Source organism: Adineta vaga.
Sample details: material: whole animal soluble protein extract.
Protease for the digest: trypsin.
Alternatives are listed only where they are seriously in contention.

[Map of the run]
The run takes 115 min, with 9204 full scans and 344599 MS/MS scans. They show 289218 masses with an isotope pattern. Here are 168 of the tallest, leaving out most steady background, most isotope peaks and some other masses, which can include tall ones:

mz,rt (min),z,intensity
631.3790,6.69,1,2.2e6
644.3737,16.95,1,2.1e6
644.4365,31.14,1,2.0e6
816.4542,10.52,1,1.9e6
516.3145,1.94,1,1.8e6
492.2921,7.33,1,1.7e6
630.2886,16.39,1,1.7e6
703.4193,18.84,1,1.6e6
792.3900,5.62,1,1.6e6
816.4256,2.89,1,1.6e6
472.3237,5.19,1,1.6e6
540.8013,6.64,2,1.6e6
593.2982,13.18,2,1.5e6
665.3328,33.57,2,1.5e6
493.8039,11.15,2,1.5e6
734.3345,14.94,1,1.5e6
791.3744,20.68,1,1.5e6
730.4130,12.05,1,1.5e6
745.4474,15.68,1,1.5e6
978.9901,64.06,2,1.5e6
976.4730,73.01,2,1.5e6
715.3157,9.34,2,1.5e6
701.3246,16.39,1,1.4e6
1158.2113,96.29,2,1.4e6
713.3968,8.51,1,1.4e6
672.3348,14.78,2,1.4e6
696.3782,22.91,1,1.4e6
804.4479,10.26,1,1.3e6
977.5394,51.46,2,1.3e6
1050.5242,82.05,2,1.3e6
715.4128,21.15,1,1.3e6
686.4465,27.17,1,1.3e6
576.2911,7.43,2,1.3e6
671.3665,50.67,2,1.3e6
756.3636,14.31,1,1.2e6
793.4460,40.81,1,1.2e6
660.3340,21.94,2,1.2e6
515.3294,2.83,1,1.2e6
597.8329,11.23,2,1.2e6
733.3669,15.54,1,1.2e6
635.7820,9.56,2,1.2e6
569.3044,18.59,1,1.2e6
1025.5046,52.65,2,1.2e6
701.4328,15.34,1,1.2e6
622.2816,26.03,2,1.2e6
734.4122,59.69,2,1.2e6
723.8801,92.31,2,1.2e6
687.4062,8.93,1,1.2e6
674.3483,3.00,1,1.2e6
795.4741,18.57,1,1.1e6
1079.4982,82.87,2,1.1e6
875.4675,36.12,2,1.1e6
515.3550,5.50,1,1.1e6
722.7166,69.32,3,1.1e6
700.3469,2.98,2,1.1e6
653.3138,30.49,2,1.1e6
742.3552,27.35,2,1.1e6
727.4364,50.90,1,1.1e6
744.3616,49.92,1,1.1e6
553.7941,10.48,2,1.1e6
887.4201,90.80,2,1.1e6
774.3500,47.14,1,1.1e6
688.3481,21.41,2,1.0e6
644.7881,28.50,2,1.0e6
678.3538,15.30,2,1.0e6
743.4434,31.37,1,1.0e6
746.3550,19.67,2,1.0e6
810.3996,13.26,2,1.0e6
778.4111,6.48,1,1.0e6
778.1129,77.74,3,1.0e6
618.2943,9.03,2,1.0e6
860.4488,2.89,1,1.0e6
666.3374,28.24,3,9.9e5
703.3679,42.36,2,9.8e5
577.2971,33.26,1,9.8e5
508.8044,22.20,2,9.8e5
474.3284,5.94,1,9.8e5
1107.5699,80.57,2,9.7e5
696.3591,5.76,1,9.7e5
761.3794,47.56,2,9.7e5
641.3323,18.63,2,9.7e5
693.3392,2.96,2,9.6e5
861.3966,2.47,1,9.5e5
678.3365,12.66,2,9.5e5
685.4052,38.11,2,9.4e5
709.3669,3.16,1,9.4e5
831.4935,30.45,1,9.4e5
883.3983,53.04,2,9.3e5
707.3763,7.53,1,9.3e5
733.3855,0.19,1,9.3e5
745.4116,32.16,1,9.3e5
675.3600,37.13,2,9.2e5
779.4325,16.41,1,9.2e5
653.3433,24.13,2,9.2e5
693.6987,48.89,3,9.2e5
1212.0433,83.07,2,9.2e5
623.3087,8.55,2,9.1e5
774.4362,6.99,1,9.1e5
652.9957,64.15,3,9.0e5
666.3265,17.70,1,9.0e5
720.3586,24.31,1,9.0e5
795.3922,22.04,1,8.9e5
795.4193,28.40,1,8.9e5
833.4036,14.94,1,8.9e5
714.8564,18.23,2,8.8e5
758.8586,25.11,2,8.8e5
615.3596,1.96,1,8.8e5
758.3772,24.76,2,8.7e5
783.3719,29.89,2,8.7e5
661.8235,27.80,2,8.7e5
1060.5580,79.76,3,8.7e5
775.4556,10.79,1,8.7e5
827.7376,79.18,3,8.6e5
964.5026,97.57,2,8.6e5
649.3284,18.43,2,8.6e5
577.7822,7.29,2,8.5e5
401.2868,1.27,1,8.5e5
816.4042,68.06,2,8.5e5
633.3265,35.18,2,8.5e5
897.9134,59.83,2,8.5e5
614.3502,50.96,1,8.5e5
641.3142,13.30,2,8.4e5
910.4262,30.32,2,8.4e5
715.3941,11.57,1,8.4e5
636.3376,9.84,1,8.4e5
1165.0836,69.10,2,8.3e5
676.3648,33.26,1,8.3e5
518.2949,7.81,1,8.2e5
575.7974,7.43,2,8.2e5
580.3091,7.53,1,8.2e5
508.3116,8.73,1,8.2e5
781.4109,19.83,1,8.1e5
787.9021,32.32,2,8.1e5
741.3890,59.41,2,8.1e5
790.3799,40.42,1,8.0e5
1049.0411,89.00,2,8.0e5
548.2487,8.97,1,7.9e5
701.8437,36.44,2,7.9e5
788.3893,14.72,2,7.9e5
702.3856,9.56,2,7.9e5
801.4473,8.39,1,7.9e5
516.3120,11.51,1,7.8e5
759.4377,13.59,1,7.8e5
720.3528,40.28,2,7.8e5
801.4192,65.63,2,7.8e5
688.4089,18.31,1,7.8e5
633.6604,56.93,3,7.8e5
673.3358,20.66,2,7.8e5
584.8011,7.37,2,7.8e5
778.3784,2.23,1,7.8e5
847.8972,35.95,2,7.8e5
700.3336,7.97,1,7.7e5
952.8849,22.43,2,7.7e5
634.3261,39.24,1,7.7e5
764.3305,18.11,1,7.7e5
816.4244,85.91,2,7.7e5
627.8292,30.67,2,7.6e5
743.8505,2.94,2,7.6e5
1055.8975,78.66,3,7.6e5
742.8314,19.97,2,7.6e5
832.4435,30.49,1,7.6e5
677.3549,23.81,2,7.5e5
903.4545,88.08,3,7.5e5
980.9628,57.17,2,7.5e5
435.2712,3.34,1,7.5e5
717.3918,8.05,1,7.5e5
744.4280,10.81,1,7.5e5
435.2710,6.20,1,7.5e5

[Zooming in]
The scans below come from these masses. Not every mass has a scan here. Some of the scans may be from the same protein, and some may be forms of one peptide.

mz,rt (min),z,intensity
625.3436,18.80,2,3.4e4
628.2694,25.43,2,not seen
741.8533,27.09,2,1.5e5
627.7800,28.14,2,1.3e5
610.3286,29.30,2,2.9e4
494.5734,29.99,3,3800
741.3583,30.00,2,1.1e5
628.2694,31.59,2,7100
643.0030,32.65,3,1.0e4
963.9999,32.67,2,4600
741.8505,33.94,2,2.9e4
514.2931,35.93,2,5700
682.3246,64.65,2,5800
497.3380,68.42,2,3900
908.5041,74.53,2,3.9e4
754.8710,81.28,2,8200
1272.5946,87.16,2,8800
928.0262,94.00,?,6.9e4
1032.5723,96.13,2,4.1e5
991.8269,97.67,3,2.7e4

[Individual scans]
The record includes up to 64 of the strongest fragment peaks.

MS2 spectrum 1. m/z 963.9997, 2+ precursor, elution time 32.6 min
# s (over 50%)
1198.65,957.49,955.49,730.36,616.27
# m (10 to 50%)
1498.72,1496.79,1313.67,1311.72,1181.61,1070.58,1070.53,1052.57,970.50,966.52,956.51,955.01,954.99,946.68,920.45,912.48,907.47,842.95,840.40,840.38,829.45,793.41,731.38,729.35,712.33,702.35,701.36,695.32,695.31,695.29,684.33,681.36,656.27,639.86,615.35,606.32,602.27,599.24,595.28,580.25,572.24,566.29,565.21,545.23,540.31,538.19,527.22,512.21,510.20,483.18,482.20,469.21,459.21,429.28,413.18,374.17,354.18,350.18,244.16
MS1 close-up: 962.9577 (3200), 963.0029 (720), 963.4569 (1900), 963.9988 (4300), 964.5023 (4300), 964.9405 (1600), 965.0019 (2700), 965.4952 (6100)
Interpretation: no reliable match

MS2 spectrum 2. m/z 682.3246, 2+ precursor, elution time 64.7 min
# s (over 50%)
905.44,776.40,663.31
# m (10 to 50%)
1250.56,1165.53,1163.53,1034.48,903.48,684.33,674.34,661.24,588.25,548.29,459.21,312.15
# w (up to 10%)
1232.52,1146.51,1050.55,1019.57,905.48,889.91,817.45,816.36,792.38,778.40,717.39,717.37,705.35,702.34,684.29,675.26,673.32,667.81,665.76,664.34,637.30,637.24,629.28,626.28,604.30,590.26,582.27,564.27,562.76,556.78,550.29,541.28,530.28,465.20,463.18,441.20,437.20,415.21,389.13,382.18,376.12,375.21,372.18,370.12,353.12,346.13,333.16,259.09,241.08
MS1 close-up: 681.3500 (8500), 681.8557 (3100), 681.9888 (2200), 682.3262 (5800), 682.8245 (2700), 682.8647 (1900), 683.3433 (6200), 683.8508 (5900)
Interpretation: LSEEEIDEMLR (99%)
Source protein: EF-hand domain-containing protein (OKA104_LOCUS12379, A0A814CM98, Adineta steineri)
Interpreted peaks:
  241.08 int(EE-H2O)
  259.09 int(EE)
  312.15 b3-H2O
  346.13 int(SEE)
  376.12 int(DEM)
  441.20 b4-H2O
  459.21 b4
  548.29 y4
  582.27 y9 2+
  588.25 b5
  663.31 y5
  673.32 parent-H2O 2+
  776.40 y6
  816.36 b7
  905.44 y7
  1034.48 y8
  1146.51 y9-NH3
  1163.53 y9
  1250.56 y10

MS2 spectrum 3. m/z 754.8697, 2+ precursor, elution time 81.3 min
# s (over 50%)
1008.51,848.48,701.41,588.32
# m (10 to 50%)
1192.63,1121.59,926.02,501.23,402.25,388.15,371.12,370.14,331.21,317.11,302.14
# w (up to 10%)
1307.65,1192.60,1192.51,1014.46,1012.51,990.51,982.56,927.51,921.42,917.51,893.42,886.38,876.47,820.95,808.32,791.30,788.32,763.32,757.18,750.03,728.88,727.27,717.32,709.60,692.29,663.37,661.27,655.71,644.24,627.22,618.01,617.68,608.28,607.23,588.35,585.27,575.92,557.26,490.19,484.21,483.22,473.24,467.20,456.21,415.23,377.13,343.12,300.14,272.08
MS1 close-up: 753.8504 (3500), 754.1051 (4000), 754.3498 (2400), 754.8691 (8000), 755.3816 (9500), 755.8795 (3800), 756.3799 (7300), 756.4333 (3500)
Interpretation: SNDALC[+57.0215]FLWAGVR (99%)
Source protein: SPRY domain-containing protein (JYZ213_LOCUS4781, A0A813S713, Adineta steineri)
Interpreted peaks:
  317.11 b3
  331.21 y3
  370.14 b4-H2O
  371.12 b4-NH3
  388.15 b4
  402.25 y4
  483.22 b5-H2O
  484.21 b5-NH3
  501.23 b5
  588.32 y5
  644.24 b6-NH3
  661.27 b6
  701.41 y6
  791.30 b7-NH3
  808.32 b7
  848.48 y7
  893.42 a8
  921.42 b8
  1008.51 y8
  1121.59 y9
  1192.63 y10
  1307.65 y11

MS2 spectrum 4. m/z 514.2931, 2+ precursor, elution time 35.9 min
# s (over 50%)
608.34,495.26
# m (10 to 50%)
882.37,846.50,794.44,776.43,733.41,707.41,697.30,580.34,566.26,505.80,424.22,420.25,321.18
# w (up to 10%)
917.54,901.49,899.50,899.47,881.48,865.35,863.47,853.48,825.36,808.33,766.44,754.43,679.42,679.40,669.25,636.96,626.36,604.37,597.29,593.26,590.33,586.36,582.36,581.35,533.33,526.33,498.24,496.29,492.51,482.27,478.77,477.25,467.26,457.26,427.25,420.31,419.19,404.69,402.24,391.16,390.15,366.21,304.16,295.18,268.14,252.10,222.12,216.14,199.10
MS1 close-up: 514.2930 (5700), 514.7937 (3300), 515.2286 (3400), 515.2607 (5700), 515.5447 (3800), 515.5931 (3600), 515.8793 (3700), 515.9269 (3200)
Interpretation: no peptide assigned

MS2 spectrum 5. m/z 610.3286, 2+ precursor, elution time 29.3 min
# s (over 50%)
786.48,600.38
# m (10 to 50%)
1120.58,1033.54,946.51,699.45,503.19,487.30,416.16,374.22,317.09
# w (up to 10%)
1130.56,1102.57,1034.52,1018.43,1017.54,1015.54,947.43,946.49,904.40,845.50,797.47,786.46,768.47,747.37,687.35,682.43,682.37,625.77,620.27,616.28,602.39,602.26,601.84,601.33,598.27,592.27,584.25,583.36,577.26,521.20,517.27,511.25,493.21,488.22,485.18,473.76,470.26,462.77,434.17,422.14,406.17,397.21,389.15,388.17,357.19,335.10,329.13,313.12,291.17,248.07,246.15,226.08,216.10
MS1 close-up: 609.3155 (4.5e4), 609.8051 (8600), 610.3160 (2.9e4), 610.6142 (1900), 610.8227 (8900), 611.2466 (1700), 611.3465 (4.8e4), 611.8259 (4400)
Interpretation: VSSC[+57.0215]SVIIQAR (99%)
Source protein: Ig-like domain-containing protein (IZO911_LOCUS26483, A0A818JPU3, Adineta steineri)
Interpreted peaks:
  248.07 int(SC[+57.0215])
  317.09 int(SSC[+57.0215]-H2O)
  335.10 int(SSC[+57.0215])
  357.19 y3-NH3
  374.22 y3
  406.17 a4
  416.16 b4-H2O
  422.14 int(SSC[+57.0215]S)
  434.17 b4
  473.76 y8 2+
  487.30 y4
  493.21 a5
  503.19 b5-H2O
  517.27 y9 2+
  521.20 b5
  583.36 y5-NH3
  592.27 a6
  600.38 y5
  601.33 parent-H2O 2+
  602.26 b6-H2O
  620.27 b6
  682.43 y6-NH3
  699.45 y6
  768.47 y7-H2O
  786.48 y7
  946.51 y8
  1015.54 y9-H2O
  1033.54 y9
  1102.57 y10-H2O
  1120.58 y10

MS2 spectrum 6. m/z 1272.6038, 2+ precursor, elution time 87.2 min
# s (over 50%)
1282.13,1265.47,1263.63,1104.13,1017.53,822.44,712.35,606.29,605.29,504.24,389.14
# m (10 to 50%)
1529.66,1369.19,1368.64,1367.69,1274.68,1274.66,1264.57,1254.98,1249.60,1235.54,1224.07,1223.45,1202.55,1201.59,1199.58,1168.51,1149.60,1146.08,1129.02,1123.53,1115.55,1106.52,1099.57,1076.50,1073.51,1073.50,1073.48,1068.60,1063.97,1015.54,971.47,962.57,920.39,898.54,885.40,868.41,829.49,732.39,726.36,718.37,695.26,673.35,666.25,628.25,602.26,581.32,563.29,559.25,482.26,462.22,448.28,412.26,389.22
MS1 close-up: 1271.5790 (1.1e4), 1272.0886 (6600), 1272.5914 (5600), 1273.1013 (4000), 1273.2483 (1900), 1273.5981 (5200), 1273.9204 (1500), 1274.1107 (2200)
Interpretation: DLAVC[+57.0215]LSTFC[+57.0215]TSSSPSIITDVDR (90%)
Source protein: Aminoglycoside phosphotransferase domain-containing protein (EDS130_LOCUS39855, A0A815PYX6, Adineta ricciae)
Interpreted peaks:
  389.22 y3
  504.24 y4
  559.25 b5
  605.29 y5
  718.37 y6
  1015.54 y9
  1073.50 y19 2+
  1529.66 b14

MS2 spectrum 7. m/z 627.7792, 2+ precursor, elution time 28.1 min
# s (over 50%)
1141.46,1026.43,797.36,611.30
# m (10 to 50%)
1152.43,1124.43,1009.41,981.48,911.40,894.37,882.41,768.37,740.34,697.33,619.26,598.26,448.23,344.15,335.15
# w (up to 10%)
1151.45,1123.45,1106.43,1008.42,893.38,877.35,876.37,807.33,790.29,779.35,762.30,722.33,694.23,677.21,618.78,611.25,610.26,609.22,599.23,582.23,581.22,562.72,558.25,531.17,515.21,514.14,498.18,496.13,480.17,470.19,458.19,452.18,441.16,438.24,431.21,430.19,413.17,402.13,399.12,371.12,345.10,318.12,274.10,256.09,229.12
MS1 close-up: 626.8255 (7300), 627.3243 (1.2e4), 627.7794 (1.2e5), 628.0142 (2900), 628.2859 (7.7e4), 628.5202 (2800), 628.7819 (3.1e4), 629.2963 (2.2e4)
Interpretation: IDDNGEYIC[+57.0215]R (50%) or LDDNGEYIC[+57.0215]R (50%)
Source protein: Ig-like domain-containing protein (IZO911_LOCUS26483, A0A818JPU3, Adineta steineri)
Interpreted peaks, assuming the first:
  229.12 b2
  318.12 y2-NH3
  335.15 y2
  344.15 b3
  345.10 int(DDN)
  402.13 int(DDNG)
  430.19 a4
  431.21 y3-NH3
  441.16 b4-NH3
  448.23 y3
  458.19 b4
  498.18 b5-NH3
  515.21 b5
  562.72 y9-NH3 2+
  611.30 y4
  618.78 parent-H2O 2+
  619.26 parent-NH3 2+
  722.33 y5-H2O
  740.34 y5
  779.35 y6-H2O
  790.29 b7-NH3
  797.36 y6
  894.37 y7-NH3
  911.40 y7
  1008.42 y8-H2O
  1009.41 y8-NH3
  1026.43 y8
  1123.45 y9-H2O
  1124.43 y9-NH3
  1141.46 y9

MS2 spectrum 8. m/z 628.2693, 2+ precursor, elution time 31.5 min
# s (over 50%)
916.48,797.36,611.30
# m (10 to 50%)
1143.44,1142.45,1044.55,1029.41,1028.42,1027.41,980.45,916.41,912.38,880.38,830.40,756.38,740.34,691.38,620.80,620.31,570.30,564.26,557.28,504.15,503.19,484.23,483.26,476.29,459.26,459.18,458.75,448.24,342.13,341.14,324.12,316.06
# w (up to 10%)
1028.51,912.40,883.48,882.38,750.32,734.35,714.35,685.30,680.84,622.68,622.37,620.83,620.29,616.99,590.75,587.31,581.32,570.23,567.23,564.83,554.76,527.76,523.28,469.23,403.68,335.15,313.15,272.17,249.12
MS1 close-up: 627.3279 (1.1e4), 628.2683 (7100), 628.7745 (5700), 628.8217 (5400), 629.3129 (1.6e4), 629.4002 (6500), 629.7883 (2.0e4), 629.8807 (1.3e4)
Interpretation: IDDN[+0.9840]GEYIC[+57.0215]R (50%) or LDDN[+0.9840]GEYIC[+57.0215]R (50%)
Source protein: Ig-like domain-containing protein (IZO911_LOCUS26483, A0A818JPU3, Adineta steineri)
Interpreted peaks, assuming the first:
  335.15 y2
  448.24 y3
  459.18 b4
  611.30 y4
  740.34 y5
  797.36 y6
  912.38 y7
  1027.41 y8
  1142.45 y9
  1143.44 y9 isotope

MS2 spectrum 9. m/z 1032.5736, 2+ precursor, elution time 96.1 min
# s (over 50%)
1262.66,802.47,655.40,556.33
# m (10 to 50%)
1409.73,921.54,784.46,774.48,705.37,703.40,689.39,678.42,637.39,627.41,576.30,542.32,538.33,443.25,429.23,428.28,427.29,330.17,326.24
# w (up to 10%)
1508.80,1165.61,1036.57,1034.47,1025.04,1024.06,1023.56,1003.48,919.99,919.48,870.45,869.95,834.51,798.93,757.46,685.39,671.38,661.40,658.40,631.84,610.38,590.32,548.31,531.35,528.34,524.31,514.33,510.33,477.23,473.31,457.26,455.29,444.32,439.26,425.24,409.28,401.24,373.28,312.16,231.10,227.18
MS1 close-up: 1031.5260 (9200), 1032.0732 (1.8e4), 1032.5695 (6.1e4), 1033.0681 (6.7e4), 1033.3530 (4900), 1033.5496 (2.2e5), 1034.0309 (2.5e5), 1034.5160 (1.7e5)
Interpretation: no reliable match

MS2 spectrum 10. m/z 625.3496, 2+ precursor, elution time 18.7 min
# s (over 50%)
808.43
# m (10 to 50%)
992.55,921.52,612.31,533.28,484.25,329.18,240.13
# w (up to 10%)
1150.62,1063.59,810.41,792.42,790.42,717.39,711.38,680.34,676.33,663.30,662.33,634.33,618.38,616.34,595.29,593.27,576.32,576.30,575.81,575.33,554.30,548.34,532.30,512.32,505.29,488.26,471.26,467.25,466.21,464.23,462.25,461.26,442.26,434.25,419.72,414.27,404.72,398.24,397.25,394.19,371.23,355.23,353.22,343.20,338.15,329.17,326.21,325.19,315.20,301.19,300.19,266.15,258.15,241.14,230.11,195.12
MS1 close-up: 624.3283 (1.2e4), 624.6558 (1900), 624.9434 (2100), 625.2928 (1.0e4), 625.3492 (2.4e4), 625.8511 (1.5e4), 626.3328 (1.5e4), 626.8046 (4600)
Interpretation: VSAALPVQHAEK (99%)
Source protein: SPRY domain-containing protein (JYZ213_LOCUS4781, A0A813S713, Adineta steineri)
Interpreted peaks:
  230.11 int(SAA)
  240.13 b3-H2O
  258.15 b3
  301.19 a4
  325.19 int(PVQ)
  329.18 b4
  338.15 int(HAE)
  343.20 int(SAAL)
  353.22 int(AALP)
  404.72 y7 2+
  461.26 y8 2+
  462.25 int(PVQH)
  484.25 y4
  488.26 y9-NH3 2+
  532.30 y10 2+
  533.28 int(PVQHA)
  575.81 y11 2+
  595.29 y5-NH3
  612.31 y5
  616.34 parent-H2O 2+
  662.33 int(PVQHAE)
  711.38 y6
  790.42 y7-H2O
  808.43 y7
  921.52 y8
  992.55 y9
  1063.59 y10
  1150.62 y11

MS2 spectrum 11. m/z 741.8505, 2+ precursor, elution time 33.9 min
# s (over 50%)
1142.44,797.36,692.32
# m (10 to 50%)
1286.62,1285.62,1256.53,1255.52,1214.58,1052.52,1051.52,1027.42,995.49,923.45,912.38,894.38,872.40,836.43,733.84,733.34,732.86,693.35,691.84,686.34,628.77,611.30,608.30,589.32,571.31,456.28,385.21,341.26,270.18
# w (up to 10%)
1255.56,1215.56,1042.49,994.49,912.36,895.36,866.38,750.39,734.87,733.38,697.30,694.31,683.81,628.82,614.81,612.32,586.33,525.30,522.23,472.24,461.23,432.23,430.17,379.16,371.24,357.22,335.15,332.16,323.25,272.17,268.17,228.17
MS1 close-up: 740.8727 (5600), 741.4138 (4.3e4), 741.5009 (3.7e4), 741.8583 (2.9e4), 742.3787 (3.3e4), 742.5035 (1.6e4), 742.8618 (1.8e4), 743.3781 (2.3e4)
Interpretation: VKIDDN[+0.9840]GEYIC[+57.0215]R (50%) or VKLDDN[+0.9840]GEYIC[+57.0215]R (50%)
Source protein: Ig-like domain-containing protein (IZO911_LOCUS26483, A0A818JPU3, Adineta steineri)
Interpreted peaks, assuming the first:
  228.17 b2
  323.25 b3-H2O
  335.15 y2
  341.26 b3
  456.28 b4
  472.24 int(KIDD)
  571.31 b5
  611.30 y4
  683.81 y11-NH3 2+
  686.34 b6
  692.32 y11 2+
  732.86 parent-H2O 2+
  733.34 parent-NH3 2+
  733.84 parent-NH3 2+ isotope
  797.36 y6
  872.40 b8
  894.38 y7-H2O
  895.36 y7-NH3
  912.38 y7
  1027.42 y8
  1142.44 y9
  1255.52 y10
  1256.53 y10 isotope

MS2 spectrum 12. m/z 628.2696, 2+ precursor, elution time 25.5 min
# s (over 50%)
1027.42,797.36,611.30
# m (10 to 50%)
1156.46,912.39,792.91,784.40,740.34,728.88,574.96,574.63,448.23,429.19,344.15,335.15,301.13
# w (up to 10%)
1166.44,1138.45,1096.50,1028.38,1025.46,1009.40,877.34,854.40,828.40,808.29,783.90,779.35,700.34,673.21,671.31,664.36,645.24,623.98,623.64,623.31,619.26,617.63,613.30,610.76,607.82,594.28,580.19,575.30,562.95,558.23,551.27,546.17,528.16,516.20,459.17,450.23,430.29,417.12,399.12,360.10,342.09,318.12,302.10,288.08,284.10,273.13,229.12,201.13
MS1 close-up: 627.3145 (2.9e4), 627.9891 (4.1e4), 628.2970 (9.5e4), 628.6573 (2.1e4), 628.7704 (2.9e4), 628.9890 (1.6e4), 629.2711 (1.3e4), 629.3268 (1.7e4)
Interpretation: IDDN[+0.9840]GEYIC[+57.0215]R (50%) or LDDN[+0.9840]GEYIC[+57.0215]R (50%)
Source protein: Ig-like domain-containing protein (IZO911_LOCUS26483, A0A818JPU3, Adineta steineri)
Interpreted peaks, assuming the first:
  201.13 a2
  229.12 b2
  288.08 int(DN[+0.9840]G)
  302.10 int(N[+0.9840]GE)
  318.12 y2-NH3
  335.15 y2
  344.15 b3
  417.12 int(DN[+0.9840]GE)
  448.23 y3
  459.17 b4
  516.20 b5
  594.28 y4-NH3
  611.30 y4
  619.26 parent-H2O 2+
  645.24 b6
  740.34 y5
  779.35 y6-H2O
  797.36 y6
  808.29 b7
  912.39 y7
  1009.40 y8-H2O
  1027.42 y8

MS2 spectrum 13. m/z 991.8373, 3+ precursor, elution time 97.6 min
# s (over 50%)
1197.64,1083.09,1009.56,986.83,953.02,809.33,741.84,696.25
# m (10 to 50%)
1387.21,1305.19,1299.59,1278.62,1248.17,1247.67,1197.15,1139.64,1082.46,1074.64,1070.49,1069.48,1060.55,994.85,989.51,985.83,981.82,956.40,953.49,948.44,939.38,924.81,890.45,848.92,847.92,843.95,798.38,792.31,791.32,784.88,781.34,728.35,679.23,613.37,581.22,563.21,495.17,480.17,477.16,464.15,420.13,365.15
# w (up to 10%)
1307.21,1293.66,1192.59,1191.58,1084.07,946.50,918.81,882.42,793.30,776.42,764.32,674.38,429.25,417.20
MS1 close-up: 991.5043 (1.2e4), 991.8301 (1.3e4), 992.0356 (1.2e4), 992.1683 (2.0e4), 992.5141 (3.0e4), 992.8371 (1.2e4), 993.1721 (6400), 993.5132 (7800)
Interpretation: unidentified

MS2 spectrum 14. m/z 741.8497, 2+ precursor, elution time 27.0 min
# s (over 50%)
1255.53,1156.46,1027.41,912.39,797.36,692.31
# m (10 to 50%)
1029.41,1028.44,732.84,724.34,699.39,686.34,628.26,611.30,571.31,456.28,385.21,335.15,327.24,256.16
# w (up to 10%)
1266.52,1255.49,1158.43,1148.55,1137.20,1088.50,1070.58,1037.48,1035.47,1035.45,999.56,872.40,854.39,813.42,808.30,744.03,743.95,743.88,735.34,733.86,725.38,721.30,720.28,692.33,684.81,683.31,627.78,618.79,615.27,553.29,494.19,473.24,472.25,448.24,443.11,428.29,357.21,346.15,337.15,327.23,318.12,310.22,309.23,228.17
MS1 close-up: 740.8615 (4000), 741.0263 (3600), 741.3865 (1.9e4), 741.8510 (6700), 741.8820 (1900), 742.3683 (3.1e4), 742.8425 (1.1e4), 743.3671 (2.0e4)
Interpretation: VKIDDN[+0.9840]GEYIC[+57.0215]R (50%) or VKLDDN[+0.9840]GEYIC[+57.0215]R (50%)
Source protein: Ig-like domain-containing protein (IZO911_LOCUS26483, A0A818JPU3, Adineta steineri)
Interpreted peaks, assuming the first:
  228.17 b2
  318.12 y2-NH3
  335.15 y2
  357.21 int(KID)
  448.24 y3
  456.28 b4
  553.29 b5-H2O
  571.31 b5
  611.30 y4
  628.26 y10 2+
  683.31 y11-H2O 2+
  686.34 b6
  692.31 y11 2+
  732.84 parent-H2O 2+
  797.36 y6
  854.39 b8-H2O
  872.40 b8
  912.39 y7
  1027.41 y8
  1035.47 b9
  1148.55 b10
  1255.53 y10

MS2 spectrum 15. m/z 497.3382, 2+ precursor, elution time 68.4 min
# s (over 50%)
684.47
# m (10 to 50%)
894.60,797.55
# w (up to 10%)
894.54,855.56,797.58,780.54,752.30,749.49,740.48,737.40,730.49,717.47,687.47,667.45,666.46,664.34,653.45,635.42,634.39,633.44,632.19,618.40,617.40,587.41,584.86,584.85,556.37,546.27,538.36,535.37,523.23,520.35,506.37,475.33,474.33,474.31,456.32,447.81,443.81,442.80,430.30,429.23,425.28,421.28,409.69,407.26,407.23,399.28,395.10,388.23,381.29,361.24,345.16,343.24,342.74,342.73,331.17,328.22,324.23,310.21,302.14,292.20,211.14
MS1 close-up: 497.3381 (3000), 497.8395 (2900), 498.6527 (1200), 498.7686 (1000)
Interpretation: VPLPLLTIK (50%) or VPLPIITIK (50%)
Source protein: Aminoglycoside phosphotransferase domain-containing protein (EDS130_LOCUS39855, A0A815PYX6, Adineta ricciae)
Interpreted peaks, assuming the first:
  211.14 int(PL)
  292.20 b3-H2O
  310.21 b3
  324.23 int(LPL)
  328.22 int(LLT)
  342.73 y6 2+
  361.24 y3
  399.28 y7 2+
  407.26 b4
  421.28 int(PLPL)
  425.28 int(PLLT)
  447.81 y8 2+
  456.32 y4-H2O
  474.33 y4
  520.35 b5
  538.36 int(PLLTI)
  587.41 y5
  633.44 b6
  635.42 int(PLPLLT)
  666.46 y6-H2O
  684.47 y6
  797.55 y7
  894.60 y8

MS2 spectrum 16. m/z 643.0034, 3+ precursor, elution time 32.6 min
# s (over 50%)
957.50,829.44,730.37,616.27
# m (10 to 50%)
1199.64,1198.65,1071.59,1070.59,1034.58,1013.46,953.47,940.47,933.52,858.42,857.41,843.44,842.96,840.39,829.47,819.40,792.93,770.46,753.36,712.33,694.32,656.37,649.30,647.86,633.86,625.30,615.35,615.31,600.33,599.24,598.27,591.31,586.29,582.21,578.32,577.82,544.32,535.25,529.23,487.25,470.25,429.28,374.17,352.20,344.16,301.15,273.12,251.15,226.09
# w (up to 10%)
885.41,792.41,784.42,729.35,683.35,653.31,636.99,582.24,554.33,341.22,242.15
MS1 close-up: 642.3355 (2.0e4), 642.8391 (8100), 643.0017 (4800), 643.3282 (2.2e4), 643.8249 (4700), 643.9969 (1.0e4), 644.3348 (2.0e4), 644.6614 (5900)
Interpretation: no confident match

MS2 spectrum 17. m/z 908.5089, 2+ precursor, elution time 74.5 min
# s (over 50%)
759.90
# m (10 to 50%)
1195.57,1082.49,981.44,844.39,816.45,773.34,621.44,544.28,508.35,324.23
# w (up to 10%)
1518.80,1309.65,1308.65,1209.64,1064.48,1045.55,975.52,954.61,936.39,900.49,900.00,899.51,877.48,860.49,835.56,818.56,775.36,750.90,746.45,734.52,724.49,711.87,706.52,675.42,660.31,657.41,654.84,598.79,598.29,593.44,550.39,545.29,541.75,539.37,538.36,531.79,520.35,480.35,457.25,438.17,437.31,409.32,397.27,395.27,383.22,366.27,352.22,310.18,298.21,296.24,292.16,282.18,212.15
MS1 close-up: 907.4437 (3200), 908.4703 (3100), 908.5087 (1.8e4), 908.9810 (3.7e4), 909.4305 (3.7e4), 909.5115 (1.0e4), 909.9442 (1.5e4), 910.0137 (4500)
Interpretation: no confident match

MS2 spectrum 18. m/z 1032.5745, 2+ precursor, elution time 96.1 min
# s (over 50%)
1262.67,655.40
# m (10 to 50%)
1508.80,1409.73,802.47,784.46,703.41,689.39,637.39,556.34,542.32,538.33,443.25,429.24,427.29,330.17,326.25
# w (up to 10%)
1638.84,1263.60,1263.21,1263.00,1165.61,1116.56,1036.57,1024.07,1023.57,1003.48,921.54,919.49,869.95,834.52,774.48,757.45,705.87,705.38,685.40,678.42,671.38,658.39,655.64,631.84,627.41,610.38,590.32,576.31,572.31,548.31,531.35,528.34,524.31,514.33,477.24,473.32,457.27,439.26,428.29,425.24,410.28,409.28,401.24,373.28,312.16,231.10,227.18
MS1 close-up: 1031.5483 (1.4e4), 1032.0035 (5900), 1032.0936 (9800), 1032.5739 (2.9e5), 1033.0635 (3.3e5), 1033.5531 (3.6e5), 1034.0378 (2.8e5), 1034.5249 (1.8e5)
Interpretation: not identified

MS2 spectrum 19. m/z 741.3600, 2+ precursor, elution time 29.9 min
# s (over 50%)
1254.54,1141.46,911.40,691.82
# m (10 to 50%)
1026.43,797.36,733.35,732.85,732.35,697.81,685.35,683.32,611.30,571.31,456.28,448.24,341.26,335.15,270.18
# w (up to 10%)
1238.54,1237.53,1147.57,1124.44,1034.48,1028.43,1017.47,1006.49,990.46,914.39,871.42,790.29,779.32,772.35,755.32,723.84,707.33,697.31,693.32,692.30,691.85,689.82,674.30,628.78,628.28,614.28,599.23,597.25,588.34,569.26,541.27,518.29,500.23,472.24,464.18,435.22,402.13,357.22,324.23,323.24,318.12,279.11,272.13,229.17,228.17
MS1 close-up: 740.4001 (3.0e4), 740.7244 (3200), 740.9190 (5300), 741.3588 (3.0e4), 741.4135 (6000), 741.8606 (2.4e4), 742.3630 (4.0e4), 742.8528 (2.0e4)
Interpretation: VKIDDNGEYIC[+57.0215]R (50%) or VKLDDNGEYIC[+57.0215]R (50%)
Source protein: Ig-like domain-containing protein (IZO911_LOCUS26483, A0A818JPU3, Adineta steineri)
Interpreted peaks, assuming the first:
  228.17 b2
  318.12 y2-NH3
  323.24 b3-H2O
  324.23 b3-NH3
  335.15 y2
  341.26 b3
  402.13 int(DDNG)
  448.24 y3
  456.28 b4
  464.18 int(NGEY)
  472.24 int(KIDD)
  571.31 b5
  611.30 y4
  683.32 y11-NH3 2+
  685.35 b6
  691.82 y11 2+
  732.35 parent-H2O 2+
  732.85 parent-NH3 2+
  733.35 parent-NH3 2+ isotope
  797.36 y6
  871.42 b8
  911.40 y7
  1006.49 a9
  1026.43 y8
  1034.48 b9
  1124.44 y9-NH3
  1141.46 y9
  1147.57 b10
  1237.53 y10-NH3
  1238.54 y10-NH3 isotope
  1254.54 y10

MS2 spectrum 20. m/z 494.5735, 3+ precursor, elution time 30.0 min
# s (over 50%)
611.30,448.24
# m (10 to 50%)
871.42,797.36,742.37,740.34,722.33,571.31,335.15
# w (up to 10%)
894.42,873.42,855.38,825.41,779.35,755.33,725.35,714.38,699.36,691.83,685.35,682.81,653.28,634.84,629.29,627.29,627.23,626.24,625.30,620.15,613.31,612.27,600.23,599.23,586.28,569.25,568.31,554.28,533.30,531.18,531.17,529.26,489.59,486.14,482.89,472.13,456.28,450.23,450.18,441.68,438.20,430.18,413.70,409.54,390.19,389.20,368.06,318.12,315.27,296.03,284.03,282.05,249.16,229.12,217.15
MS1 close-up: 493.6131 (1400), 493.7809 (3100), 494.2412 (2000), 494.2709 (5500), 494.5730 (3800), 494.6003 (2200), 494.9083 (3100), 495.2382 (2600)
Interpretation: VKIDDNGEYIC[+57.0215]R (50%) or VKLDDNGEYIC[+57.0215]R (50%)
Source protein: Ig-like domain-containing protein (IZO911_LOCUS26483, A0A818JPU3, Adineta steineri)
Interpreted peaks, assuming the first:
  229.12 int(ID)
  318.12 y2-NH3
  335.15 y2
  448.24 y3
  456.28 b4
  554.28 b5-NH3
  571.31 b5
  611.30 y4
  682.81 y11-H2O 2+
  685.35 b6
  691.83 y11 2+
  714.38 a7
  722.33 y5-H2O
  725.35 b7-NH3
  740.34 y5
  742.37 b7
  779.35 y6-H2O
  797.36 y6
  871.42 b8

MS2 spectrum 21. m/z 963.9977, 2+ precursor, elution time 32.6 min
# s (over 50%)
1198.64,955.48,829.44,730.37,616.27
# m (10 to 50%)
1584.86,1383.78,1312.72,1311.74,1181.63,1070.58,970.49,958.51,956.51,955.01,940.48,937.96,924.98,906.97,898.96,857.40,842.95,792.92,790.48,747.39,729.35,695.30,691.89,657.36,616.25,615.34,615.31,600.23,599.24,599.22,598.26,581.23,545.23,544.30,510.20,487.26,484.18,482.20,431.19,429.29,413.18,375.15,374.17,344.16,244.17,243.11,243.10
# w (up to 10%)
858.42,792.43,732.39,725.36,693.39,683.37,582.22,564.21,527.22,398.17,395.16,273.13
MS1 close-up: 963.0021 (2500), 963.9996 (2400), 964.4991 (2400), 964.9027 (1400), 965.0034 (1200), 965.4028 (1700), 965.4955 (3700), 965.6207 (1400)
Interpretation: no reliable match

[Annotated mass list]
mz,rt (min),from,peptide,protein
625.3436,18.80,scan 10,VSAALPVQHAEK,SPRY domain-containing protein (A0A813S713)
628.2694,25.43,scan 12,IDDN[+0.9840]GEYIC[+57.0215]R (I or L uncertain),Ig-like domain-containing protein (A0A818JPU3)
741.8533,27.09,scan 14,VKIDDN[+0.9840]GEYIC[+57.0215]R (I or L uncertain),Ig-like domain-containing protein (A0A818JPU3)
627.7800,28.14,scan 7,IDDNGEYIC[+57.0215]R (I or L uncertain),Ig-like domain-containing protein (A0A818JPU3)
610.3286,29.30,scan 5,VSSC[+57.0215]SVIIQAR,Ig-like domain-containing protein (A0A818JPU3)
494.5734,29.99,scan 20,VKIDDNGEYIC[+57.0215]R (I or L uncertain),Ig-like domain-containing protein (A0A818JPU3)
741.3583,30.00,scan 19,VKIDDNGEYIC[+57.0215]R (I or L uncertain),Ig-like domain-containing protein (A0A818JPU3)
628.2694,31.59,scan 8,IDDN[+0.9840]GEYIC[+57.0215]R (I or L uncertain),Ig-like domain-containing protein (A0A818JPU3)
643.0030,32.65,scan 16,unlabelled,-
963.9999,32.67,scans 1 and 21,unlabelled,-
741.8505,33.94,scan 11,VKIDDN[+0.9840]GEYIC[+57.0215]R (I or L uncertain),Ig-like domain-containing protein (A0A818JPU3)
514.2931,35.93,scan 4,unlabelled,-
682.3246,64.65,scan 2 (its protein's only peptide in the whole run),LSEEEIDEMLR,EF-hand domain-containing protein (A0A814CM98) (rests on one peptide)
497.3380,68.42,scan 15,VPLPLLTIK (I or L uncertain),Aminoglycoside phosphotransferase domain-containing protein (A0A815PYX6)
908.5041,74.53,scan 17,unlabelled,-
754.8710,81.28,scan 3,SNDALC[+57.0215]FLWAGVR,SPRY domain-containing protein (A0A813S713)
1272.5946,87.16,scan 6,DLAVC[+57.0215]LSTFC[+57.0215]TSSSPSIITDVDR,Aminoglycoside phosphotransferase domain-containing protein (A0A815PYX6)
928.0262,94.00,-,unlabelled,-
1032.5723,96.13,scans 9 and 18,unlabelled,-
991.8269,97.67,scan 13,unlabelled,-

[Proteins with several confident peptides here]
- Scans 3 and 10: 2 peptides of SPRY domain-containing protein (JYZ213_LOCUS4781, A0A813S713, Adineta steineri). These scans cover residues 201-213 and 1477-1488 of its 1858 residues.
- Scans 5, 7, 8, 11, 12, 14, 19 and 20: 3 peptides of Ig-like domain-containing protein (IZO911_LOCUS26483, A0A818JPU3, Adineta steineri). These scans cover residues 307-318 and 686-696 of its 796 residues.
- Scans 6 and 15: 2 peptides of Aminoglycoside phosphotransferase domain-containing protein (EDS130_LOCUS39855, A0A815PYX6, Adineta ricciae). These scans cover residues 108-116 and 275-297 of its 377 residues.